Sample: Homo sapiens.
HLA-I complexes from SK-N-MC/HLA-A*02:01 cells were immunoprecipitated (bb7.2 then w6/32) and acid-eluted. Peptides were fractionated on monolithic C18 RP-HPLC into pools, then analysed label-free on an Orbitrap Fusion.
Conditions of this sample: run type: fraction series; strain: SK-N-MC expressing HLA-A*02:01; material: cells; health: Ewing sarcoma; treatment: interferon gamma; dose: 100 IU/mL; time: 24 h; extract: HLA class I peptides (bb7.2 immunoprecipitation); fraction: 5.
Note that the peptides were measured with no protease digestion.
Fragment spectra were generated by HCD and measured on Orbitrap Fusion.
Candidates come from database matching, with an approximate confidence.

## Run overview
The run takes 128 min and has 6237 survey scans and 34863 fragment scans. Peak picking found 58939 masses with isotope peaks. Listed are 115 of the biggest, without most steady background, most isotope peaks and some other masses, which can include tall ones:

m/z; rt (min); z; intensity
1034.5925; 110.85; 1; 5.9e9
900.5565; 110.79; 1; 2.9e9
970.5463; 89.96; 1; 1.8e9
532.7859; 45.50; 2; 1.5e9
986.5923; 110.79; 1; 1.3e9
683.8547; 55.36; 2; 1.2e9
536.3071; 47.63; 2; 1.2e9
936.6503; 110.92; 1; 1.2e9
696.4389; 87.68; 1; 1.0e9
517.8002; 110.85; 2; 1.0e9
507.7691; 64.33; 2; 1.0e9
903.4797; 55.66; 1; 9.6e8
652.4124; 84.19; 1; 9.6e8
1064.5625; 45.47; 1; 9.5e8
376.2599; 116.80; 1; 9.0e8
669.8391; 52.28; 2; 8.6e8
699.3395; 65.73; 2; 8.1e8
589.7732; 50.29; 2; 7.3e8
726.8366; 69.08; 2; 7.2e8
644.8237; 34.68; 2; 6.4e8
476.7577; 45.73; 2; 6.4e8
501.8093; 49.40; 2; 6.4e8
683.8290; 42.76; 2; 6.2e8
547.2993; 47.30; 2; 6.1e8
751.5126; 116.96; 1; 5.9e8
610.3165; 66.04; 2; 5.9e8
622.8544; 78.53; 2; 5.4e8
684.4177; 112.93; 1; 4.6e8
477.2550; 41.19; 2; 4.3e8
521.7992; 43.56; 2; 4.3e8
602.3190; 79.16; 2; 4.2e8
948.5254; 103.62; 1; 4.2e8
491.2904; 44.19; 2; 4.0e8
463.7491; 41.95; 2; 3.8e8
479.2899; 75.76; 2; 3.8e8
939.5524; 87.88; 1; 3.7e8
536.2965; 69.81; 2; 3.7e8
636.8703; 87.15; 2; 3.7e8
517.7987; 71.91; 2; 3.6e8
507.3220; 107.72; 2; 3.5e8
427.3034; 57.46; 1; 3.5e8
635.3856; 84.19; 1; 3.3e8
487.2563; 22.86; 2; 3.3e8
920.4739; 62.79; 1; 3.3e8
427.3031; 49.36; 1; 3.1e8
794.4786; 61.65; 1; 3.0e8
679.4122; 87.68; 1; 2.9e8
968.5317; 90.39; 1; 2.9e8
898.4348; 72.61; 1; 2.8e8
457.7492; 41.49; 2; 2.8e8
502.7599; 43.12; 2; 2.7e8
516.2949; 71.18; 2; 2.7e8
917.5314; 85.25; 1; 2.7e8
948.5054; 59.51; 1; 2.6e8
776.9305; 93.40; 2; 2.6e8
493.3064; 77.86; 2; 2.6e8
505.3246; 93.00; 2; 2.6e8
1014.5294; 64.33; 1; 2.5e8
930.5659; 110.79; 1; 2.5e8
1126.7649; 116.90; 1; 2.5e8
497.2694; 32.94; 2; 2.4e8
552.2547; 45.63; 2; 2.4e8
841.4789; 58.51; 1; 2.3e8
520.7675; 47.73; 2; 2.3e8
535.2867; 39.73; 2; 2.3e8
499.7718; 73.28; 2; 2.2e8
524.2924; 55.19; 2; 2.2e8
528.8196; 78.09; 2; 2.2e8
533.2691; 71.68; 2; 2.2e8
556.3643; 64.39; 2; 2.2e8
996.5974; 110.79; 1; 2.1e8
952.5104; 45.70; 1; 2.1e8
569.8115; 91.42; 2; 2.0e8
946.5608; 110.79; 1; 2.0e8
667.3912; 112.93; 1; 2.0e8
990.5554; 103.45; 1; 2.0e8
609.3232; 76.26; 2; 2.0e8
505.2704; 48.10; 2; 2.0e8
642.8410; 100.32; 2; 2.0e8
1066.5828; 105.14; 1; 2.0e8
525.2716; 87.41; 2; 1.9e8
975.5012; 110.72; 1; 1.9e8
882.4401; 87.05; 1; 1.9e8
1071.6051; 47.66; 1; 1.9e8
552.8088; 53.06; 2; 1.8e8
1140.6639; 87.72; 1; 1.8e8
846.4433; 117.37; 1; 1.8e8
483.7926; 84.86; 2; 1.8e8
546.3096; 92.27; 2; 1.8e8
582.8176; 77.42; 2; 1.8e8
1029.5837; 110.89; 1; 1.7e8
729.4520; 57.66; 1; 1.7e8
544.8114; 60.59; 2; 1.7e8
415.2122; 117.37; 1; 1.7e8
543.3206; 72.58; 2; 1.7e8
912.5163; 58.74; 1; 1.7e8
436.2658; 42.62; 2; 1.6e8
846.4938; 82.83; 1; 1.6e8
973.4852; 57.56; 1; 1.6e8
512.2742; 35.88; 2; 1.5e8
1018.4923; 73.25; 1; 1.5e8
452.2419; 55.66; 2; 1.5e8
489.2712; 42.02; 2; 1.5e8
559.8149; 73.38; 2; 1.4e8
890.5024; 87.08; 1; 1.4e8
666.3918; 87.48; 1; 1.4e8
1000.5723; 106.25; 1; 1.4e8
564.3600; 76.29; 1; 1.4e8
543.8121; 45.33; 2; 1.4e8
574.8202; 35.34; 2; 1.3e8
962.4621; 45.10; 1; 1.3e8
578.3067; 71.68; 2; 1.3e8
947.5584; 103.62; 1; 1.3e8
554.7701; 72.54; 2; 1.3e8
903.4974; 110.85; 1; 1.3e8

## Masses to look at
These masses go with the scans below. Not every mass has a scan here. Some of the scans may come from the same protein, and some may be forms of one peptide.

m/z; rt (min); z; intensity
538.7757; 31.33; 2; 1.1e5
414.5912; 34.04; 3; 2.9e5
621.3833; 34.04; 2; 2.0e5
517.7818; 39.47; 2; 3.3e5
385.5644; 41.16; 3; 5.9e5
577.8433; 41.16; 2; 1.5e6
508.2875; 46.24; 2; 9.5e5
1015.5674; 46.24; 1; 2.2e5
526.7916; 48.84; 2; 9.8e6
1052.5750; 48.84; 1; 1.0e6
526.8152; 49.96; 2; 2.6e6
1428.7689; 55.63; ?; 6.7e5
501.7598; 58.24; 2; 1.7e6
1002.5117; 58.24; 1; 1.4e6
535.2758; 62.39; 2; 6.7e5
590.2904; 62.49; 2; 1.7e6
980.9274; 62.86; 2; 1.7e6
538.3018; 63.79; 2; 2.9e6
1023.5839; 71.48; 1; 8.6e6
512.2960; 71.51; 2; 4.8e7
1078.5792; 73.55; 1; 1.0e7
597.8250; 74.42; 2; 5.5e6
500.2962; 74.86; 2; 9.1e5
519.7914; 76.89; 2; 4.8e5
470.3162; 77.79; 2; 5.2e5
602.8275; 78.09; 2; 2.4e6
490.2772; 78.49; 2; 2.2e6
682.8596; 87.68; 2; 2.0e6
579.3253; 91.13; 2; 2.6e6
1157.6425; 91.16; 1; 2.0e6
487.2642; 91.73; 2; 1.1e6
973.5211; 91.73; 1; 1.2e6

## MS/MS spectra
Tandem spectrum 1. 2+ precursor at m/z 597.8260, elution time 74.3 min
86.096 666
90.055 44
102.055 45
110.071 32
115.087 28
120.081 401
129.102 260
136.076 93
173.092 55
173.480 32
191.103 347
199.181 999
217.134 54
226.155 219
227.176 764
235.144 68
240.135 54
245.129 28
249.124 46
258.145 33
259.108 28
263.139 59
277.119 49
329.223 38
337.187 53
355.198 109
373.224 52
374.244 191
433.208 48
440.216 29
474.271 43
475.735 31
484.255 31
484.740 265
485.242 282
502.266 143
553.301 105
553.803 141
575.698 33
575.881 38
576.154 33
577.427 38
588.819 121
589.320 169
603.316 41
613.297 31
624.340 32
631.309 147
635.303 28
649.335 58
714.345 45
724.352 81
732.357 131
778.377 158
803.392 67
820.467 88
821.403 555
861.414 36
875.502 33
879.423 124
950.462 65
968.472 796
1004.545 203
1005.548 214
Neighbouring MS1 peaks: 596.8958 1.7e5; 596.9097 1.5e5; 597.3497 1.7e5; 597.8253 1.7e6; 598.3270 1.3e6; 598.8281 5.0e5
Top hit: LIFPKEFETA - near certain, 99%
Protein: DNA-directed RNA polymerase II subunit RPB4 (POLR2D, O15514)
Assignments: a2+ = 199.18, y8+ = 968.47, b2+ = 227.18, imm L/I = 86.10, y7+ = 821.40, imm F = 120.08, y2+ = 191.10, y8++ isotope = 485.24, y8++ = 484.74, int. PK = 226.16, b8+ isotope = 1005.55, b8+ = 1004.55, b3+ = 374.24, parent-H2O++ isotope = 589.32, int. PKEFE = 631.31, int. FPKE = 502.27, b9++ isotope = 553.80, int. PKEFET = 732.36, parent-H2O++ = 588.82, int. PKE = 355.20, b9++ = 553.30, y6+ = 724.35, y7-H2O+ = 803.39, y8-H2O+ = 950.46, y2-H2O+ = 173.09, int. FP-CO = 217.13, int. KE-H2O = 240.14, int. PKE-H2O = 337.19, int. FPK = 373.22, int. EF = 277.12, int. EF-CO = 249.12, imm E = 102.06, y1+ = 90.06, b7+ = 875.50, int. KE = 258.15, y8-H2O++ = 475.74, int. FP = 245.13, int. EF-H2O = 259.11

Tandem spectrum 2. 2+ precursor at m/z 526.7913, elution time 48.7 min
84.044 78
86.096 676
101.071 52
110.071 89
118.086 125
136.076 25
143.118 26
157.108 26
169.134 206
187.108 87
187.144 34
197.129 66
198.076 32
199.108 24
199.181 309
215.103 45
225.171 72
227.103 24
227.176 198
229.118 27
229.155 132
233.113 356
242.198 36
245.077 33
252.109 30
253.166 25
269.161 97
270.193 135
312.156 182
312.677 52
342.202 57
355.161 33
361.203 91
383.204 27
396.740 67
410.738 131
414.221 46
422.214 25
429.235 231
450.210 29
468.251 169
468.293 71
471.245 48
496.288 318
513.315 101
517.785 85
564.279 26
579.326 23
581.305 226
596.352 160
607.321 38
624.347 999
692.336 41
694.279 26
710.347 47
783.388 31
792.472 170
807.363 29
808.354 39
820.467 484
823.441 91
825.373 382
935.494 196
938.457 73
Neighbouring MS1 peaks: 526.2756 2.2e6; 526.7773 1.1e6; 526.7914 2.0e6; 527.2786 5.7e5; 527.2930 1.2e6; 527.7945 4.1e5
Top hit: RLPEQPVDV - near certain, 99%
Protein: Protein SON (SON, P18583)
Assignments: b5+ = 624.35, imm L/I = 86.10, b7+ = 820.47, y2+ = 233.11, b4+ = 496.29, y4+ = 429.24, int. PV-CO = 169.13, b8+ = 935.49, int. PVD = 312.16, a7+ = 792.47, b8++ = 468.25, a5+ = 596.35, b2+ = 270.19, b7++ = 410.74, y1+ = 118.09, b6++ = 361.20, parent-H2O++ = 517.79, imm E-H2O = 84.04, a4+ = 468.29, int. PV = 197.13, b5++ = 312.68, imm Q = 101.07, y2-H2O+ = 215.10, b5-NH3+ = 607.32, a2+ = 242.20, int. PEQ = 355.16, y7+ = 783.39, b2-NH3+ = 253.17, int. PE = 227.10, int. PE-CO = 199.11
Likely co-fragmented peptide: LLDEPTNHL, charge 2, m/z 526.28; its peaks: b2+ = 227.18, y2+ = 269.16, b3+ = 342.20, y3+ = 383.20, b4+ = 471.25, y5+ = 581.31, y6+ = 710.35, y7+ = 825.37, y8+ = 938.46

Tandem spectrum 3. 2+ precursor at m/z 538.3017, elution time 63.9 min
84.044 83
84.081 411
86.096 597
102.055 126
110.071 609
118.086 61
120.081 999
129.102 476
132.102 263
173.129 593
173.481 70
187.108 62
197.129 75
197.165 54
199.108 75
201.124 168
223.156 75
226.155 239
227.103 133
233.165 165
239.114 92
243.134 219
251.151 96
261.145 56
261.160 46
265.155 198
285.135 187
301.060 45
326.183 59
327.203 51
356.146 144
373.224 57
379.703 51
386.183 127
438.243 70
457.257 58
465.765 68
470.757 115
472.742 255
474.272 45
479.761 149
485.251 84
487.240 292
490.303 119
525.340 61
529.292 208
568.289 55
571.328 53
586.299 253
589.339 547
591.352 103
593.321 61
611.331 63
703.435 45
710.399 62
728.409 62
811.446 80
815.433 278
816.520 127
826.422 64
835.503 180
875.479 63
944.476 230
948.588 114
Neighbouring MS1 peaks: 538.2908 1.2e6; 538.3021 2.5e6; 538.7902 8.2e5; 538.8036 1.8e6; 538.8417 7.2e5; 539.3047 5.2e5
Top hit: SLFHTPKFV - near certain, 99%
Protein: Breast cancer type 2 susceptibility protein (BRCA2, P51587)
Assignments: imm F = 120.08, imm H = 110.07, imm L/I = 86.10, a2+ = 173.13, imm K-NH3 = 84.08, b5+ = 586.30, int. PK = 226.16, parent-H2O++ = 529.29, y2+ = 265.16, int. FH = 285.14, b2+ = 201.12, int. LF-CO = 233.17, b8++ = 479.76, int. FHT = 386.18, y4+ = 490.30, b8-H2O++ = 470.76, y5+ = 591.35, int. HT = 239.11, b4+ = 485.25, b7+ = 811.45, int. TP = 199.11, y7++ = 438.24, y7+ = 875.48, y6+ = 728.41, y6-H2O+ = 710.40, y1+ = 118.09, a4+ = 457.26, int. PKF = 373.22, b5-H2O+ = 568.29, int. TPK = 327.20, int. LF = 261.16, int. TPKF = 474.27
Likely co-fragmented peptide: KM(ox)LSLPEEL, charge 2, m/z 538.29; its peaks: y1+ = 132.10, y2+ = 261.15, y4+ = 487.24, b5+ = 589.34, b7+ = 815.43, b8+ = 944.48

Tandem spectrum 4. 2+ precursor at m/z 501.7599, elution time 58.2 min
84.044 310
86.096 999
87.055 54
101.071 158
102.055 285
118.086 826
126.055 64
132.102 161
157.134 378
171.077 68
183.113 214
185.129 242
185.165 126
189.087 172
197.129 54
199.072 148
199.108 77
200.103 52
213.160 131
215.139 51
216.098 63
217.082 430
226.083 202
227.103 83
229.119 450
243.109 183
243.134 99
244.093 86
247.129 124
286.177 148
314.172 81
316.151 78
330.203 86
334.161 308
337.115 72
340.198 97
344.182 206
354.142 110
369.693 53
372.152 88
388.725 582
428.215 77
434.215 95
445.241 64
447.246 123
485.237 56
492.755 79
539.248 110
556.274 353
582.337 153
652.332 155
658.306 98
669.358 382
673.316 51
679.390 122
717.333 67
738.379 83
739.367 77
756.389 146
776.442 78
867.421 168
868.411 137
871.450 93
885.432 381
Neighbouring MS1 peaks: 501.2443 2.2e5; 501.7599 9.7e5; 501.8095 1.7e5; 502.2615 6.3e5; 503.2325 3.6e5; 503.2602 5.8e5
Top hit: ALENQISEV - near certain, 98%
Protein: GRIP and coiled-coil domain-containing protein 1 (GCC1, Q96CN9)
Assignments: imm L/I = 86.10, y1+ = 118.09, y2-H2O+ = 229.12, int. SE = 217.08, b6+ = 669.36, b8+ = 885.43, a2+ = 157.13, b5+ = 556.27, imm E-H2O = 84.04, y3+ = 334.16, imm E = 102.06, b2+ = 185.13, int. EN-H2O = 226.08, int. NQ = 243.11, int. SE-CO = 189.09, b8-H2O+ = 867.42, imm Q = 101.07, b6-NH3+ = 652.33, int. SE-H2O = 199.07, a3+ = 286.18, b7+ = 756.39, b8-NH3+ = 868.41, y2+ = 247.13, y4+ = 447.25, b5-NH3+ = 539.25, int. ENQ-H2O = 354.14, int. LE = 243.13, int. ENQ = 372.15, int. EN = 244.09, b7-H2O+ = 738.38, b3+ = 314.17, parent-H2O++ = 492.76, y3-H2O+ = 316.15, b4+ = 428.22, b7-NH3+ = 739.37, int. EN-CO = 216.10, int. LENQ = 485.24, imm N = 87.06, int. LE-CO = 215.14

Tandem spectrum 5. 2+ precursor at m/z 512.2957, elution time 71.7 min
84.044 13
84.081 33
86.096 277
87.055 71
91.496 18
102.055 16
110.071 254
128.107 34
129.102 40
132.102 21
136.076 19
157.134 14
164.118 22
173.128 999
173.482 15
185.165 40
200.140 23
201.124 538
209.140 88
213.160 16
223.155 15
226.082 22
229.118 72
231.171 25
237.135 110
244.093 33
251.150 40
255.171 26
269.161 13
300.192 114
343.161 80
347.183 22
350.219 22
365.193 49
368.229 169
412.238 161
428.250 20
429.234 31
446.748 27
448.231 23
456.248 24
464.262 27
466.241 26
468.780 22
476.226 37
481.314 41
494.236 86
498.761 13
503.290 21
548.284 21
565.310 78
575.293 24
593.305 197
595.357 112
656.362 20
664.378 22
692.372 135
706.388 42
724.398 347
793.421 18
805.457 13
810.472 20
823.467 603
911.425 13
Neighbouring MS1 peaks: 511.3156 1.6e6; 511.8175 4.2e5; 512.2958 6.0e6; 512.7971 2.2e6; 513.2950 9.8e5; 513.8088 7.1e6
Top hit: SLVENIHVL - near certain, 99%
Protein: Breast cancer type 2 susceptibility protein (BRCA2, P51587)
Assignments: a2+ = 173.13, y7+ = 823.47, b2+ = 201.12, y6+ = 724.40, imm L/I = 86.10, imm H = 110.07, y3+ = 368.23, y7++ = 412.24, b3+ = 300.19, y5+ = 595.36, int. HV = 237.14, int. HV-CO = 209.14, int. ENIH = 494.24, int. VEN = 343.16, int. VE = 229.12, imm N = 87.06, int. NIH = 365.19, y6-H2O+ = 706.39, y4+ = 481.31, int. IH = 251.15, int. EN = 244.09, b4+ = 429.23, int. NIHV = 464.26, b8++ = 446.75, y2+ = 231.17, int. LVEN = 456.25, int. EN-H2O = 226.08, y3-H2O+ = 350.22, y8++ = 468.78, y1+ = 132.10, parent-H2O++ = 503.29, b6+ = 656.36, b7+ = 793.42, y2-H2O+ = 213.16, imm E = 102.06, int. IH-CO = 223.16, imm E-H2O = 84.04, y7-H2O+ = 805.46

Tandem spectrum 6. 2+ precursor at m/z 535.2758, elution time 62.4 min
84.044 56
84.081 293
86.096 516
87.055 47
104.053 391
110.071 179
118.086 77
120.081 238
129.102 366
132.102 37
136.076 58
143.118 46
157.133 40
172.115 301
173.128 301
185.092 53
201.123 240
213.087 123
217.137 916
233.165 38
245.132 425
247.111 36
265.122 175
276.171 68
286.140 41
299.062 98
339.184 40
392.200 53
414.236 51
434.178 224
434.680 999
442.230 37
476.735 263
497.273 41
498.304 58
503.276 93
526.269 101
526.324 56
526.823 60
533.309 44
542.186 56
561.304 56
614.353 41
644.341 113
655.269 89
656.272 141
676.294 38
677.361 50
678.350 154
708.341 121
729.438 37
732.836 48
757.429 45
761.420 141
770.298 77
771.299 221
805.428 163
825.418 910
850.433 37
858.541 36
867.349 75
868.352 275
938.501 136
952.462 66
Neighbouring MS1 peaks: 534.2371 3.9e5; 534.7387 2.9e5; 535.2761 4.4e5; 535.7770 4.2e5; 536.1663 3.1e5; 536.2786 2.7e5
Top hit: MLLYQGVM(ox)V - toss-up, 40% or MLLYQGM(ox)VV - long shot, 30%
These differ by one swap of neighbours.
Assignments (top candidate): a2+ = 217.14, y7+ = 825.42, imm L/I = 86.10, b2+ = 245.13, imm M = 104.05, y2-CH4SO+ = 201.12, y2+ = 265.12, b7+ = 805.43, y7-CH4SO+ = 761.42, y8+ = 938.50, parent-H2O++ = 526.27, parent-CH4SO++ = 503.28, y1+ = 118.09, b8+ = 952.46, imm Y = 136.08, imm Q-NH3 = 84.04, y2-H2O+ = 247.11

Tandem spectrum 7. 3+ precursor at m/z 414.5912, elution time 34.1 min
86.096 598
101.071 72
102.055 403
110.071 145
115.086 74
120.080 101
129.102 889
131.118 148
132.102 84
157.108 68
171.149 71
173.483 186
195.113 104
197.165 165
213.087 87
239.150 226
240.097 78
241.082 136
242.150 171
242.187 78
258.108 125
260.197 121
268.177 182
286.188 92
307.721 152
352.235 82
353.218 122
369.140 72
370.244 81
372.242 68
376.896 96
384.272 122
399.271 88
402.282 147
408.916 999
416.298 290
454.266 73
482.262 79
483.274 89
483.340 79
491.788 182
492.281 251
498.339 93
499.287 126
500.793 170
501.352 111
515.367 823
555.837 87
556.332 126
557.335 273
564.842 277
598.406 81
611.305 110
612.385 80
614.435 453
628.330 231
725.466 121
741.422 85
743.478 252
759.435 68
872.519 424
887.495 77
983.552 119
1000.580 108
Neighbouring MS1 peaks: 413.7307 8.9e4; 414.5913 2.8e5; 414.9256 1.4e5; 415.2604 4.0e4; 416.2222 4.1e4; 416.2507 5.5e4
Top hit: KLQEEVVRKI - near certain, 99%
Protein: Ras GTPase-activating-like protein IQGAP3 (IQGAP3, Q86VI3)
Assignments: parent-NH3+++ = 408.92, y4+ = 515.37, imm L/I = 86.10, y5+ = 614.44, y7+ = 872.52, imm E = 102.06, y3+ = 416.30, y9++ = 557.34, y6+ = 743.48, y8-NH3++ = 492.28, b5+ = 628.33, b8++ = 491.79, int. LQ = 242.15, y8++ = 500.79, y5++ = 307.72, b4+ = 499.29, int. QE = 258.11, b3-NH3+ = 353.22, int. VRK = 384.27, y2+ = 260.20, y6-H2O+ = 725.47, y8-NH3+ = 983.55, b5-NH3+ = 611.31, y8+ = 1000.58, y4-NH3+ = 498.34, b8-NH3++ = 483.27, y3-NH3+ = 399.27, b9++ = 555.84, y1+ = 132.10, b3-H2O+ = 352.24, b3+ = 370.24, int. VVRK = 483.34, b4-NH3+ = 482.26, b2+ = 242.19, int. QE-H2O = 240.10, imm Q = 101.07, y6++ = 372.24

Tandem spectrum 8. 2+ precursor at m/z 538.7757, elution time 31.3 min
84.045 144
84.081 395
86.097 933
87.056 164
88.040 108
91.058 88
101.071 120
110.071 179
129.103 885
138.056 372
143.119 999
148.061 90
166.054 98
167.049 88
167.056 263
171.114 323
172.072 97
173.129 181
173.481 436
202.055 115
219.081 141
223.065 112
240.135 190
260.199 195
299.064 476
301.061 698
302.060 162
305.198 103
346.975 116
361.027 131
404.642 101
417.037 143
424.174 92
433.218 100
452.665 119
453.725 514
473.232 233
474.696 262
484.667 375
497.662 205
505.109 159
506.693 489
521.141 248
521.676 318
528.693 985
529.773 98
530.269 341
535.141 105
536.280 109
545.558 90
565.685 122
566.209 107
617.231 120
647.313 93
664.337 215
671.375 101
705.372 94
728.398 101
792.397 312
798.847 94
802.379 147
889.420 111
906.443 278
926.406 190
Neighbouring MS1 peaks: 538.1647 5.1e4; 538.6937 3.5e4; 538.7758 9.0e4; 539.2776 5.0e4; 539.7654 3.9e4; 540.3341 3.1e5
Top hit: GLNGAQM(ox)EKI - very likely, 90%
Protein: Breast cancer type 2 susceptibility protein (BRCA2, P51587)
Assignments: a2+ = 143.12, imm L/I = 86.10, y8++ = 453.73, imm K-NH3 = 84.08, parent-NH3++ = 530.27, b2+ = 171.11, y7+ = 792.40, y8+ = 906.44, b9++ = 473.23, y5+ = 664.34, y2+ = 260.20, imm N = 87.06, imm E-H2O = 84.05, imm Q = 101.07, y8-NH3+ = 889.42, y4+ = 536.28, y7-CH4SO+ = 728.40, y6-CH4SO+ = 671.38, parent-H2O++ = 529.77, y5-NH3+ = 647.31

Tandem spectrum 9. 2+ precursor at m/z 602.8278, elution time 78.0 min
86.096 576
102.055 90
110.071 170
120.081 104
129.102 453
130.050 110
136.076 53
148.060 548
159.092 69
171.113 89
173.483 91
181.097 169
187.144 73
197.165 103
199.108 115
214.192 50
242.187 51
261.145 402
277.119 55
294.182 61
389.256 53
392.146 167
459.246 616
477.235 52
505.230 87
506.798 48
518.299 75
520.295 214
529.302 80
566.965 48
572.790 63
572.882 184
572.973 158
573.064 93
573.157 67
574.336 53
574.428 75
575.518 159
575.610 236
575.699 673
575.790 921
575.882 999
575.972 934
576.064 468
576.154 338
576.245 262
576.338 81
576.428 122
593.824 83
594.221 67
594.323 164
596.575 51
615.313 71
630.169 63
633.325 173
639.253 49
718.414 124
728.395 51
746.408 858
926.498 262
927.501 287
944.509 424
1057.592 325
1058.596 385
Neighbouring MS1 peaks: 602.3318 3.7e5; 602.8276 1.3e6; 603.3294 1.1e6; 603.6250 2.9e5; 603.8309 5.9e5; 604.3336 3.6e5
Top hit: KIFEDIPTLE - near certain, 99%
Protein: Gamma-interferon-inducible protein 16 (IFI16, Q16666)
Assignments: b6+ = 746.41, y4+ = 459.25, imm L/I = 86.10, y1+ = 148.06, b8+ = 944.51, y2+ = 261.15, b9+ isotope = 1058.60, b9+ = 1057.59, b8-H2O+ isotope = 927.50, b8-H2O+ = 926.50, b9-H2O++ = 520.30, b5+ = 633.33, int. FED = 392.15, a6+ = 718.41, y1-H2O+ = 130.05, imm F = 120.08, imm E = 102.06, int. IFED = 505.23, parent-H2O++ = 593.82, b9++ = 529.30, b4+ = 518.30, b5-H2O+ = 615.31, b3+ = 389.26, b2+ = 242.19, b6-H2O+ = 728.40, a2+ = 214.19

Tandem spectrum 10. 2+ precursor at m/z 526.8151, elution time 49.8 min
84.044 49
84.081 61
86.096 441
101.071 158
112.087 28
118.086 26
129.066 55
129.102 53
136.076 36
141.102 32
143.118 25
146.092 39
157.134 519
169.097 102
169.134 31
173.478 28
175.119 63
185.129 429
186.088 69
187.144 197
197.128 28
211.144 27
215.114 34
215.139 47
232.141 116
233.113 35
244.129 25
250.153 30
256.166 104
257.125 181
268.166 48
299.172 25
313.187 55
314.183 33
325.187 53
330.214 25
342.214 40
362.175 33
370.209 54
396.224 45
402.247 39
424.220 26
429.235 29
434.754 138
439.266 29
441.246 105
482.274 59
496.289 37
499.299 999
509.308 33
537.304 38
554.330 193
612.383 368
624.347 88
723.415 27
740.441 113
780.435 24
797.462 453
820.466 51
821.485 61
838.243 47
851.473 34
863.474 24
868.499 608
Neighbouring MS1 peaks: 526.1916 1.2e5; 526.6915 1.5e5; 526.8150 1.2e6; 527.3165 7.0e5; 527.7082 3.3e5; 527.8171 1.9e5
Top hit: ALAGQLPAVGR - near certain, 99%
Protein: Autophagy-related protein 13 (ATG13, O75143)
Assignments: y5+ = 499.30, y9+ = 868.50, a2+ = 157.13, y8+ = 797.46, imm L/I = 86.10, b2+ = 185.13, y6+ = 612.38, b6+ = 554.33, int. AGQ = 257.13, imm Q = 101.07, y9++ = 434.75, y2+ = 232.14, y7+ = 740.44, b5+ = 441.25, b3+ = 256.17, int. PA = 169.10, int. GQ = 186.09, y1+ = 175.12, b9+ = 821.49, y5-NH3+ = 482.27, b4+ = 313.19, int. AG = 129.07, int. LAGQ = 370.21, int. PAVG = 325.19, imm Q-NH3 = 84.04, int. PAV = 268.17, int. GQLP = 396.22, y4+ = 402.25, b6-NH3+ = 537.30, y9-NH3+ = 851.47, y2-NH3+ = 215.11, y3-NH3+ = 314.18, int. PA-CO = 141.10, y5++ = 250.15, imm R-NH3 = 112.09, int. LP = 211.14, y7-NH3+ = 723.42, b5-NH3+ = 424.22, int. GQL = 299.17, y8-NH3+ = 780.44

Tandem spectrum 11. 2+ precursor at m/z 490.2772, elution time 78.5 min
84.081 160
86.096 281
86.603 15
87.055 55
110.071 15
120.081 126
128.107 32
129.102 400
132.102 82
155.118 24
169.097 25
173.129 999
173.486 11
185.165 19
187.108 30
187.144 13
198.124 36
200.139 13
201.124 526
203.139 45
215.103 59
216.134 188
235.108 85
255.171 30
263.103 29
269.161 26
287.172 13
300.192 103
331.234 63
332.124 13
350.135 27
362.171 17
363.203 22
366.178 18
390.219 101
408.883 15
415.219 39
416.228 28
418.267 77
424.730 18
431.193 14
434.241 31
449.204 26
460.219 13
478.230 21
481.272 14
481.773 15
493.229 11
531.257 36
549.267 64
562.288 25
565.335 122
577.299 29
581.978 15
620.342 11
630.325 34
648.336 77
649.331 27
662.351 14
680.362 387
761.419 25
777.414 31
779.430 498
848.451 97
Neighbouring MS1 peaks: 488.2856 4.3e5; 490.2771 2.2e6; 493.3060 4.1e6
Top hit: SLVDFSKAL - near certain, 99%
Protein: Hydroxyacyl-coenzyme A dehydrogenase, mitochondrial (HADH, Q16836)
Assignments: a2+ = 173.13, b2+ = 201.12, y7+ = 779.43, y6+ = 680.36, imm L/I = 86.10, int. SK = 216.13, imm K-NH3 = 84.08, imm F = 120.08, y5+ = 565.34, b3+ = 300.19, y7++ = 390.22, b8+ = 848.45, int. FS = 235.11, y1+ = 132.10, y4+ = 418.27, y3+ = 331.23, int. VD = 215.10, y2+ = 203.14, b4+ = 415.22, int. SK-H2O = 198.12, int. FSKA = 434.24, b7+ = 777.41, int. VD-CO = 187.11, int. DF = 263.10, int. DFS = 350.14, int. VDFS = 449.20, int. SKA-H2O = 269.16, b5+ = 562.29, y7-H2O+ = 761.42, int. FSK = 363.20, int. DFSK = 478.23, b8++ = 424.73, int. VDF = 362.17, parent-H2O++ isotope = 481.77, y6-H2O+ = 662.35, parent-H2O++ = 481.27, int. KA = 200.14, int. SKA = 287.17, int. DFS-H2O = 332.12

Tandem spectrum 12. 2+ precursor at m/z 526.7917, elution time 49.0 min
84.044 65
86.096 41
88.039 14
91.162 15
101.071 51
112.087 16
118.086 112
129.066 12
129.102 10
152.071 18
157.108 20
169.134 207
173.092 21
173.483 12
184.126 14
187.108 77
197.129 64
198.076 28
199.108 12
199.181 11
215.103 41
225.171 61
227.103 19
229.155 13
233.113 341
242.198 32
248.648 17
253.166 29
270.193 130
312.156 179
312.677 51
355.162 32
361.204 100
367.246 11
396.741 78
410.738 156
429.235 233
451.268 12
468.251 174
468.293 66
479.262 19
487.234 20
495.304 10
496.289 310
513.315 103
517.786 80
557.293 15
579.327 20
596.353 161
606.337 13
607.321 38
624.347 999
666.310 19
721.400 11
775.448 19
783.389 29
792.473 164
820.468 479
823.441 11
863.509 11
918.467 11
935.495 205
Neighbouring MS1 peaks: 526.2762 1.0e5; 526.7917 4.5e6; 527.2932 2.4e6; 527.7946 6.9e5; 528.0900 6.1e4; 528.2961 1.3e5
Same precursor as scan 2 and at about the same time. The peaks in common include that scan's b7+, b7++, b8+, b8++, y1+, y2+, y4+ and y7+.
Top hit: RLPEQPVDV - near certain, 99%
Protein: Protein SON (SON, P18583)
Assignments: b5+ = 624.35, b7+ = 820.47, y2+ = 233.11, b4+ = 496.29, y4+ = 429.24, int. PV-CO = 169.13, b8+ = 935.50, int. PVD = 312.16, b8++ = 468.25, a7+ = 792.47, a5+ = 596.35, b7++ = 410.74, b2+ = 270.19, y1+ = 118.09, b6++ = 361.20, parent-H2O++ = 517.79, a4+ = 468.29, imm E-H2O = 84.04, int. PV = 197.13, imm Q = 101.07, b5++ = 312.68, y2-H2O+ = 215.10, imm L/I = 86.10, b5-NH3+ = 607.32, a2+ = 242.20, int. PEQ = 355.16, b2-NH3+ = 253.17, y7+ = 783.39, b4-NH3+ = 479.26, int. PE = 227.10, int. PEQPVD = 666.31, b4++ = 248.65, imm R-NH3 = 112.09, y5+ = 557.29, imm D = 88.04, b5-H2O+ = 606.34, int. PE-CO = 199.11, b3+ = 367.25, b8-NH3+ = 918.47, b6+ = 721.40

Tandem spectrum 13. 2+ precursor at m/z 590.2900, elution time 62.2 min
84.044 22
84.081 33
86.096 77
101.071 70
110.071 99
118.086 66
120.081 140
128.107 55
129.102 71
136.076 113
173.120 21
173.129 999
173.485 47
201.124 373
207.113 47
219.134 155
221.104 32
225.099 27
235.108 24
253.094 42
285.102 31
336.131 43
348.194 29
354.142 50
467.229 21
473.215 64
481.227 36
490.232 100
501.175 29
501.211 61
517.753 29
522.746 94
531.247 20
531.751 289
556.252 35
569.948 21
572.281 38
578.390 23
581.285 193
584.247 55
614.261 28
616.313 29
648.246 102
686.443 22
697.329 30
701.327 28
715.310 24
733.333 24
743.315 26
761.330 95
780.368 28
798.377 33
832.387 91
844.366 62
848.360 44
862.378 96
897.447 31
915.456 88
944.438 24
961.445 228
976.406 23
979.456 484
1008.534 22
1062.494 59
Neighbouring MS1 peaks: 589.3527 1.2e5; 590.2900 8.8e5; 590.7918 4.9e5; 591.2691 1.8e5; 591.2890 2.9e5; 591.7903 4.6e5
Top hit: TVFTDHM(ox)LTV - near certain, 99%
Protein: Branched-chain-amino-acid aminotransferase, cytosolic (BCAT1, P54687)
Assignments: a2+ = 173.13, y8+ = 979.46, b2+ = 201.12, b9++ = 531.75, b8+ = 961.45, parent-H2O++ = 581.29, y2+ = 219.13, imm F = 120.08, y8++ = 490.23, imm H = 110.07, b9-H2O++ = 522.75, y7+ = 832.39, y8-CH4SO+ = 915.46, imm L/I = 86.10, y1+ = 118.09, int. FTDH = 501.21, b9+ = 1062.49, int. TDH = 354.14, b7+ = 848.36, int. TDH-H2O = 336.13, int. DH = 253.09, b8++ = 481.23, b8-CH4SO+ = 897.45, int. HM(ox) = 285.10, y5+ = 616.31, b3+ = 348.19, int. TDHM(ox) = 501.18, b6+ = 701.33, int. DH-CO = 225.10

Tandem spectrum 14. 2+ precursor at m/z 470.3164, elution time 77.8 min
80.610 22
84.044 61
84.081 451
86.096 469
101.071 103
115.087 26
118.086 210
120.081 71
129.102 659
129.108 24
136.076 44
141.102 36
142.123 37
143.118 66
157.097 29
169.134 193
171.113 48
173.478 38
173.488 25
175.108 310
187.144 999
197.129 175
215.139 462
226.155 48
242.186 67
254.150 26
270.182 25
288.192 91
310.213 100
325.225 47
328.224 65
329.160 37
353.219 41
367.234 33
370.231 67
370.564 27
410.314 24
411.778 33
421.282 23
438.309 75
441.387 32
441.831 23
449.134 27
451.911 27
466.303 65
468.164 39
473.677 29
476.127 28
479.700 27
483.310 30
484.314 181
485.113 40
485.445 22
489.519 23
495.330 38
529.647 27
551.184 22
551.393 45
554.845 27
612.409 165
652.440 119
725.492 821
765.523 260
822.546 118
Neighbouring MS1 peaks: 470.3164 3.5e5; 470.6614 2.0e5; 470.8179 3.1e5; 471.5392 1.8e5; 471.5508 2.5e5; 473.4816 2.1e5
Top hit: TLLKPVLGV - near certain, 99%
Protein: Ubiquitin-like modifier-activating enzyme 7 (UBA7, P41226)
Assignments: a2+ = 187.14, y7+ = 725.49, imm L/I = 86.10, b2+ = 215.14, imm K-NH3 = 84.08, y2+ = 175.11, b7+ = 765.52, y1+ = 118.09, y5+ = 484.31, b2-H2O+ = 197.13, y6+ = 612.41, b6+ = 652.44, b8+ = 822.55, b3-H2O+ = 310.21, y3+ = 288.19, b4-H2O+ = 438.31, int. LK = 242.19, int. LG-CO = 143.12, b3+ = 328.22, int. KP = 226.16, int. LG = 171.11, int. KPV = 325.23, int. PVLG = 367.23, b8++ = 411.78, y2-H2O+ = 157.10, y3-H2O+ = 270.18

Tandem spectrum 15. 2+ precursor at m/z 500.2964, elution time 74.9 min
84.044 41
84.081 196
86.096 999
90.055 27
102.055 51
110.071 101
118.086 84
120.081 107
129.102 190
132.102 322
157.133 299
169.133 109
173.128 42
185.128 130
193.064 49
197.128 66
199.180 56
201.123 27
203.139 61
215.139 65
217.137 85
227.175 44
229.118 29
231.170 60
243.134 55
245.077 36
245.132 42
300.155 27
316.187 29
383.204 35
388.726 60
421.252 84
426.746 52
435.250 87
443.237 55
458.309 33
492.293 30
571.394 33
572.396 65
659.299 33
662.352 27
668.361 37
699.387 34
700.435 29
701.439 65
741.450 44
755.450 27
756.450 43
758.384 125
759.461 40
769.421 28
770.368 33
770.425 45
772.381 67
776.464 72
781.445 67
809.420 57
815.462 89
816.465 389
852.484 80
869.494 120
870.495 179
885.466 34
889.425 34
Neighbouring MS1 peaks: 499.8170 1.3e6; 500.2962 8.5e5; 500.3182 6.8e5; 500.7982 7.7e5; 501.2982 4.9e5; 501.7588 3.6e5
Top hit: ALDELRAVI - near certain, 98%
Protein: Class E basic helix-loop-helix protein 22 (BHLHE22, Q8NFJ8)
Assignments: imm L/I = 86.10, y1+ = 132.10, a2+ = 157.13, b2+ = 185.13, y7+ = 815.46, y2+ = 231.17, imm E = 102.06, imm E-H2O = 84.04, y5+ = 571.39, y4+ = 458.31, y6+ = 700.44, b7+ = 769.42, b3+ = 300.16

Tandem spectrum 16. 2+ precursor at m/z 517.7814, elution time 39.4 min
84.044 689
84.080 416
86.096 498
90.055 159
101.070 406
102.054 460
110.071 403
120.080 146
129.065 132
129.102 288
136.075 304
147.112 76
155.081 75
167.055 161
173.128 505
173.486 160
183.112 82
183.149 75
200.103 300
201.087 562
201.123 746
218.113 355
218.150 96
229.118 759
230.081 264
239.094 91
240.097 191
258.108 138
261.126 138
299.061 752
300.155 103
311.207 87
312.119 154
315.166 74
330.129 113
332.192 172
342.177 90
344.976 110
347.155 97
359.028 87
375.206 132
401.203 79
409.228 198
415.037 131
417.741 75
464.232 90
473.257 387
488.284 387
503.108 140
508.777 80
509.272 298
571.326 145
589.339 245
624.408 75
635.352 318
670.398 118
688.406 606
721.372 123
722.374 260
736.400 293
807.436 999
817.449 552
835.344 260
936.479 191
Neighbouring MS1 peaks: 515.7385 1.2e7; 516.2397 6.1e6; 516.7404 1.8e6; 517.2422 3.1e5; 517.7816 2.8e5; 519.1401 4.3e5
Top hit: KVM(ox)LTVEQA - near certain, 99%
Protein: Shieldin complex subunit 2 (SHLD2, Q86V20)
Assignments: imm E-H2O = 84.04, b6+ = 688.41, y2-NH3+ = 201.09, b7+ = 817.45, imm L/I = 86.10, imm E = 102.05, imm K-NH3 = 84.08, imm Q = 101.07, b8++ = 473.26, b4+ = 488.28, y2+ = 218.11, y2-H2O+ = 200.10, parent-NH3++ = 509.27, b5+ = 589.34, b7++ = 409.23, y1+ = 90.06, b5-H2O+ = 571.33, b3+ = 375.21, b6-H2O+ = 670.40, y3-NH3+ = 330.13, y3+ = 347.16, b3-CH4SO+ = 311.21, parent-H2O++ = 508.78, b6-CH4SO+ = 624.41

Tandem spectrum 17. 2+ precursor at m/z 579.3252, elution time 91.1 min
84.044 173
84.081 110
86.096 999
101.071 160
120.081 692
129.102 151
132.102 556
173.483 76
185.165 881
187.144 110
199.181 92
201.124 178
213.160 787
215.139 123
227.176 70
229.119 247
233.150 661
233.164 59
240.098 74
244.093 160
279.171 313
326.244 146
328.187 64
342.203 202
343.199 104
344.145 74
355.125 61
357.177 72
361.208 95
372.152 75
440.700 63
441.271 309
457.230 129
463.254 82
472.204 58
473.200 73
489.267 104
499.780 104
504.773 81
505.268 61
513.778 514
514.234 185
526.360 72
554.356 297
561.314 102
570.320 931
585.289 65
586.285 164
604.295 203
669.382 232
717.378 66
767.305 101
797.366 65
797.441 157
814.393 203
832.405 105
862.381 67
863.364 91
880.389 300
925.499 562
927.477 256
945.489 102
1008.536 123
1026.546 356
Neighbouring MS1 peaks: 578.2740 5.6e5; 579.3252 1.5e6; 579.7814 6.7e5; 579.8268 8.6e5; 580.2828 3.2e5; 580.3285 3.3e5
Top hit: VLLDLDQQTL - near certain, 99%
Protein: Anion exchange protein 2 (SLC4A2, P04920)
Assignments: imm L/I = 86.10, parent-H2O++ = 570.32, a2+ = 185.17, b2+ = 213.16, y2+ = 233.15, b8+ = 925.50, y1+ = 132.10, b9+ = 1026.55, b4+ = 441.27, b5+ = 554.36, y8-H2O+ = 927.48, int. LD = 229.12, b6+ = 669.38, y5+ = 604.30, y7-H2O+ = 814.39, int. LLD = 342.20, int. LD-CO = 201.12, imm Q-NH3 = 84.04, y5-H2O+ = 586.29, int. DQ = 244.09, imm Q = 101.07, b7+ = 797.44, b3+ = 326.24, int. LDLD = 457.23, y2-H2O+ = 215.14, b9-H2O+ = 1008.54, y7+ = 832.41, y3-H2O+ = 343.20, y4+ = 489.27, y8+ = 945.49, y3+ = 361.21, int. LL-CO = 199.18, int. DQQ = 372.15, int. DLD = 344.15, int. DQQT = 473.20, int. LDQ = 357.18, a5+ = 526.36, int. LL = 227.18, y6+ = 717.38, int. DLDQ = 472.20

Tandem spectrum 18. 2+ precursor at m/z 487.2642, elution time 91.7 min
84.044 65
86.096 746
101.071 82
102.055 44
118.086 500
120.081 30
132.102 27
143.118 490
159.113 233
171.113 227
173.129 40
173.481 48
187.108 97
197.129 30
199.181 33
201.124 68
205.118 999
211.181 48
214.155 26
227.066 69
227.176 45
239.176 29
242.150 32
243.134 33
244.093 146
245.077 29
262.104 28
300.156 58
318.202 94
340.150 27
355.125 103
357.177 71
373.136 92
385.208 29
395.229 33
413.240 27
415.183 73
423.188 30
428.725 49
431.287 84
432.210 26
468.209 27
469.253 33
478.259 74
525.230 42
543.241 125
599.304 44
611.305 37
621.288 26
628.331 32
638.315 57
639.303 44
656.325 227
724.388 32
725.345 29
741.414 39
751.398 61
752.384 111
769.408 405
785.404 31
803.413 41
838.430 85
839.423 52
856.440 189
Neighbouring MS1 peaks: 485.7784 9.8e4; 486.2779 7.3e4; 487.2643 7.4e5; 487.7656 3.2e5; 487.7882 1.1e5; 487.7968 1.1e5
Top hit: GLEDQLLSV - near certain, 99%
Protein: Dynein axonemal heavy chain 10 (DNAH10, Q8IVF4)
Assignments: y2+ = 205.12, imm L/I = 86.10, y1+ = 118.09, a2+ = 143.12, b7+ = 769.41, b6+ = 656.33, b2+ = 171.11, b8+ = 856.44, int. DQ = 244.09, b5+ = 543.24, b7-NH3+ = 752.38, int. EDQ-H2O = 355.13, y2-H2O+ = 187.11, y3+ = 318.20, int. EDQ = 373.14, b8-H2O+ = 838.43, y4+ = 431.29, imm Q = 101.07, parent-H2O++ = 478.26, b4+ = 415.18, int. DQL = 357.18, int. ED-H2O = 227.07, int. LS = 201.12, imm E-H2O = 84.04, b7-H2O+ = 751.40, b3+ = 300.16, b6-H2O+ = 638.32, b8-NH3+ = 839.42, int. LL = 227.18, b6-NH3+ = 639.30, imm E = 102.06, b5-H2O+ = 525.23, y7+ = 803.41, int. LS-CO = 173.13, a7+ = 741.41, int. LL-CO = 199.18, int. LE = 243.13, int. QL = 242.15, a6+ = 628.33, y7-H2O+ = 785.40, int. ED = 245.08, int. QL-CO = 214.16

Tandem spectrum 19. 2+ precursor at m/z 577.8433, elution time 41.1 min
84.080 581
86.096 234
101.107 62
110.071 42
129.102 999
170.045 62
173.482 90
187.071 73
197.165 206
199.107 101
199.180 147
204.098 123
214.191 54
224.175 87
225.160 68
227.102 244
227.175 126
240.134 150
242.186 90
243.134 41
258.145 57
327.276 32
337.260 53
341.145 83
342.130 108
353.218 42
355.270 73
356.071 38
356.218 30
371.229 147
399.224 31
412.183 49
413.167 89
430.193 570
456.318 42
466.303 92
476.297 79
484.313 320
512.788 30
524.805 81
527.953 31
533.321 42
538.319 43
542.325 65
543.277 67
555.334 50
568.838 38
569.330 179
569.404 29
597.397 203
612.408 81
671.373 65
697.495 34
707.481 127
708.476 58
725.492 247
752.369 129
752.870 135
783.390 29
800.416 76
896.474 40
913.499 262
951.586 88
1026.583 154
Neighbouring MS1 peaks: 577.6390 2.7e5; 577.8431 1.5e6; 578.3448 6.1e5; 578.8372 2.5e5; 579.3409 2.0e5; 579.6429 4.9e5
Top hit: KLLEKIPENA - near certain, 99%
Protein: Anion exchange protein 2 (SLC4A2, P04920)
Assignments: imm K-NH3 = 84.08, y4+ = 430.19, b4+ = 484.31, y8+ = 913.50, b6+ = 725.49, int. PE = 227.10, imm L/I = 86.10, parent-NH3++ = 569.33, y9+ = 1026.58, int. EK-H2O = 240.13, int. LL-CO = 199.18, int. LEK = 371.23, b6-H2O+ = 707.48, int. LL = 227.18, y2+ = 204.10, int. PE-CO = 199.11, b4-H2O+ = 466.30, b2+ = 242.19, y4-NH3+ = 413.17, b8+ = 951.59, b2-H2O+ = 224.18, int. PEN = 341.15, b9-NH3++ = 524.81, b5+ = 612.41, b8++ = 476.30, y7+ = 800.42, y2-NH3+ = 187.07, b3+ = 355.27, b2-NH3+ = 225.16, y5+ = 543.28, y6+ = 671.37, a1+ = 101.11, int. EK = 258.15, a2+ = 214.19, b3-H2O+ = 337.26, y4-H2O+ = 412.18, int. LEK-H2O = 353.22, b9++ = 533.32, a4+ = 456.32, int. LE = 243.13, y8-NH3+ = 896.47, parent-H2O++ = 568.84, a6+ = 697.50, a3+ = 327.28, int. LLE = 356.22, y7-NH3+ = 783.39

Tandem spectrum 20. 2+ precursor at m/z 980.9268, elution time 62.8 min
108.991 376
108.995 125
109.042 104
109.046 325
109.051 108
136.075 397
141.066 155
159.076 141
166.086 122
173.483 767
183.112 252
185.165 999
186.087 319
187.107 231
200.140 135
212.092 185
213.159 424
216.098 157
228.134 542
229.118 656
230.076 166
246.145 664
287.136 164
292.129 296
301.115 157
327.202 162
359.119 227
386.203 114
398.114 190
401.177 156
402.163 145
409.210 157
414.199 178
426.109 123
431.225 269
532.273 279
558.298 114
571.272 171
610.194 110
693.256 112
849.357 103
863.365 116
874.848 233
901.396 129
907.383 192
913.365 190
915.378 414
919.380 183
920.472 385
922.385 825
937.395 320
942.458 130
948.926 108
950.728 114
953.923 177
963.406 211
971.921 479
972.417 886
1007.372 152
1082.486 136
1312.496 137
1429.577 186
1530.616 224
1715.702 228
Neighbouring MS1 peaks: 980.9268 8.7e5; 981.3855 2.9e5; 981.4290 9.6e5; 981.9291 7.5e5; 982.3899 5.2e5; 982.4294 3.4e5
Top hit: no confident match

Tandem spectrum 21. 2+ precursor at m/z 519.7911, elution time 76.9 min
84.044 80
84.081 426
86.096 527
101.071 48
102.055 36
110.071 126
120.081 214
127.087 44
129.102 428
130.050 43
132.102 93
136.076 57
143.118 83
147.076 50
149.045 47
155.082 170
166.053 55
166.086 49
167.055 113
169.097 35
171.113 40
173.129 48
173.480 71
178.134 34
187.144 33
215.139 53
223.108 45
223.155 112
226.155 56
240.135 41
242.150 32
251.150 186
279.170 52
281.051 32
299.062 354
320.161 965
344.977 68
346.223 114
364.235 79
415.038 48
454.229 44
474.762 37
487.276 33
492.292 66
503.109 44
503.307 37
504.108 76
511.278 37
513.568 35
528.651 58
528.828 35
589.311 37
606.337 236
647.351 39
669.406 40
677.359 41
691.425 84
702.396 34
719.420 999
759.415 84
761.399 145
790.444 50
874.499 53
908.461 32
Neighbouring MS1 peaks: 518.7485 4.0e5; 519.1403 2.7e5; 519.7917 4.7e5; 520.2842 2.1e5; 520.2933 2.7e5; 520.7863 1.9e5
Top hit: HLIQNIPGF - near certain, 99%
Protein: Testis-specific Y-encoded-like protein 5 (TSPYL5, Q86VY4)
Assignments: b6+ = 719.42, y3+ = 320.16, imm L/I = 86.10, b5+ = 606.34, imm F = 120.08, b2+ = 251.15, int. PG = 155.08, imm H = 110.07, b3-H2O+ = 346.22, a2+ = 223.16, a6+ = 691.43, imm Q-NH3 = 84.04, b3+ = 364.24, b4+ = 492.29, y1+ = 166.09, imm Q = 101.07, y2+ = 223.11, int. PG-CO = 127.09, parent-NH3++ = 511.28, b5-NH3+ = 589.31, b6-NH3+ = 702.40, int. IQ = 242.15

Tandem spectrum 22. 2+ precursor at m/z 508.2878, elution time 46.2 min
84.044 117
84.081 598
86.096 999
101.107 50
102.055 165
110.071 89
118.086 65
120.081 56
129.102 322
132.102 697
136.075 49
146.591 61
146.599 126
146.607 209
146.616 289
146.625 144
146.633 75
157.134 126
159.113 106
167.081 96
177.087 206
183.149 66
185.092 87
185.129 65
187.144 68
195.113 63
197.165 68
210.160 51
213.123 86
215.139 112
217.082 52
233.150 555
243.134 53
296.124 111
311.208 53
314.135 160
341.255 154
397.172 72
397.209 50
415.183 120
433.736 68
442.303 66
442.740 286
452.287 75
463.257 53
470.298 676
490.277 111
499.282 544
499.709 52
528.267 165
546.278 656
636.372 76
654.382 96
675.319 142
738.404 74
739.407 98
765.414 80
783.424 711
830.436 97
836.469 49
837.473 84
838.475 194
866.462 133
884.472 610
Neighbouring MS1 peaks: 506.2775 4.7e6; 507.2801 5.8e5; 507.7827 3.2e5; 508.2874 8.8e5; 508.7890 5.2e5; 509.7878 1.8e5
Top hit: KVLEPSETL - near certain, 99%
Protein: Protein SON (SON, P18583)
Assignments: imm L/I = 86.10, b7+ = 783.42, y1+ = 132.10, b4+ = 470.30, y5+ = 546.28, b8+ = 884.47, imm K-NH3 = 84.08, y2+ = 233.15, parent-H2O++ = 499.28, b8++ = 442.74, y5-H2O+ = 528.27, imm E = 102.06, int. EPS = 314.14, b3+ = 341.26, y6+ = 675.32, b8-H2O+ = 866.46, int. PSET = 415.18, imm E-H2O = 84.04, y2-H2O+ = 215.14, int. EPS-H2O = 296.12, int. PS-H2O = 167.08, b6+ = 654.38, int. PS = 185.09, b7-H2O+ = 765.41, b6-H2O+ = 636.37, b4-H2O+ = 452.29, b8-H2O++ = 433.74, a4+ = 442.30, int. LE = 243.13, int. SE = 217.08, b2-H2O+ = 210.16, a1+ = 101.11

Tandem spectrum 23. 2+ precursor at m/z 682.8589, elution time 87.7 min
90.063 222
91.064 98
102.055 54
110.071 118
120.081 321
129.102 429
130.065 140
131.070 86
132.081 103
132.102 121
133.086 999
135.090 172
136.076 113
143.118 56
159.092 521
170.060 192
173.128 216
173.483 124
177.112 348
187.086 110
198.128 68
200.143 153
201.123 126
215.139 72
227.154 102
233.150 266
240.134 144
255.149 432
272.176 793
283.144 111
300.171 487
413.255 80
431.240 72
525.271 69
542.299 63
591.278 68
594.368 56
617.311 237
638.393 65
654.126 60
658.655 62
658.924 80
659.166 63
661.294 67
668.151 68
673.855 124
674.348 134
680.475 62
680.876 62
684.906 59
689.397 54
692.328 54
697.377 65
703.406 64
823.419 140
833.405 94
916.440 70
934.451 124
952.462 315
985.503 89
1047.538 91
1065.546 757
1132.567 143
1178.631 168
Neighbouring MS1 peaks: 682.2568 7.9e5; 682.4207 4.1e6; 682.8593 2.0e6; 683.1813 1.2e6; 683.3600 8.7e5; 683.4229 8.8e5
Top hit: WLIEKEGEFTL - near certain, 99%
Protein: Non-structural maintenance of chromosomes element 1 homolog (NSMCE1, Q8WV22)
Assignments: a2+ = 272.18, y9+ = 1065.55, imm W = 159.09, b2+ = 300.17, imm F = 120.08, y8+ = 952.46, y2+ = 233.15, b10++ = 617.31, y10+ = 1178.63, b9+ = 1132.57, y7+ = 823.42, parent-NH3++ = 674.35, parent-H2O++ = 673.86, y8-H2O+ = 934.45, y1+ = 132.10, y9-H2O+ = 1047.54, b8+ = 985.50, b3+ = 413.26, y2-H2O+ = 215.14, b4+ = 542.30, imm E = 102.06

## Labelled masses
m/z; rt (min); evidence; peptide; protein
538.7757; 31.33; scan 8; GLNGAQM(ox)EKI; BRCA2
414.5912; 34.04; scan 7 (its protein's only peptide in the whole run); KLQEEVVRKI; IQGAP3 (rests on one peptide)
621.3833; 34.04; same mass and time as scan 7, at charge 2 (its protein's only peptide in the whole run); KLQEEVVRKI; IQGAP3 (rests on one peptide)
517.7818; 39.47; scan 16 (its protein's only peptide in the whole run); KVM(ox)LTVEQA; SHLD2 (rests on one peptide)
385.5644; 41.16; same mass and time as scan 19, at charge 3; KLLEKIPENA; SLC4A2
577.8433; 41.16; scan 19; KLLEKIPENA; SLC4A2
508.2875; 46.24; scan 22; KVLEPSETL; SON
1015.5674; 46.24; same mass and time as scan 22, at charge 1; KVLEPSETL; SON
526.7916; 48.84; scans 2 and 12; RLPEQPVDV; SON
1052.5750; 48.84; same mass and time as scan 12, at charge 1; RLPEQPVDV; SON
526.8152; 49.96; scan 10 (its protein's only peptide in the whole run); ALAGQLPAVGR; ATG13 (rests on one peptide)
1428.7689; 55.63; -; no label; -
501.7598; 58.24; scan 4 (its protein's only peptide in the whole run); ALENQISEV; GCC1 (rests on one peptide)
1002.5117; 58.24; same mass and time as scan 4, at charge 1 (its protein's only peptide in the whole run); ALENQISEV; GCC1 (rests on one peptide)
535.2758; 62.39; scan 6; MLLYQGVM(ox)V (only a guess); -
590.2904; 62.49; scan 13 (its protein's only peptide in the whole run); TVFTDHM(ox)LTV; BCAT1 (rests on one peptide)
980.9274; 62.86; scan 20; no label; -
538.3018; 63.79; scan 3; SLFHTPKFV; BRCA2
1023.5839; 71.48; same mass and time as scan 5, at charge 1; SLVENIHVL; BRCA2
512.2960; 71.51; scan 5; SLVENIHVL; BRCA2
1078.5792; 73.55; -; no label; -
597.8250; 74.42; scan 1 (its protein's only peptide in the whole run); LIFPKEFETA; POLR2D (rests on one peptide)
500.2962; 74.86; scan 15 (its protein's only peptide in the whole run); ALDELRAVI; BHLHE22 (rests on one peptide)
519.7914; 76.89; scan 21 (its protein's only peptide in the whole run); HLIQNIPGF; TSPYL5 (rests on one peptide)
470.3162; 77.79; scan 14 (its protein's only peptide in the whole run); TLLKPVLGV; UBA7 (rests on one peptide)
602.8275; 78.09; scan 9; KIFEDIPTLE; IFI16
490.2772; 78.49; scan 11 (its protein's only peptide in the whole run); SLVDFSKAL; HADH (rests on one peptide)
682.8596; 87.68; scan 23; WLIEKEGEFTL; NSMCE1
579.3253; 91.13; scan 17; VLLDLDQQTL; SLC4A2
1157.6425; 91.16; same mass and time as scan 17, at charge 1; VLLDLDQQTL; SLC4A2
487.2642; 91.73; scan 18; GLEDQLLSV; DNAH10
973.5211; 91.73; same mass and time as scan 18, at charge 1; GLEDQLLSV; DNAH10

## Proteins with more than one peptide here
- Scans 2, 12 and 22: 2 peptides of Protein SON (SON, P18583). These scans cover residues 298-306 and 338-346 of its 2426 residues.
- Scans 3, 5 and 8: 3 peptides of Breast cancer type 2 susceptibility protein (BRCA2, P51587). These scans cover residues 163-171, 402-411 and 2172-2180 of its 3418 residues.
- Scans 17 and 19: 2 peptides of Anion exchange protein 2 (SLC4A2, P04920). These scans cover residues 385-394 and 505-514 of its 1241 residues.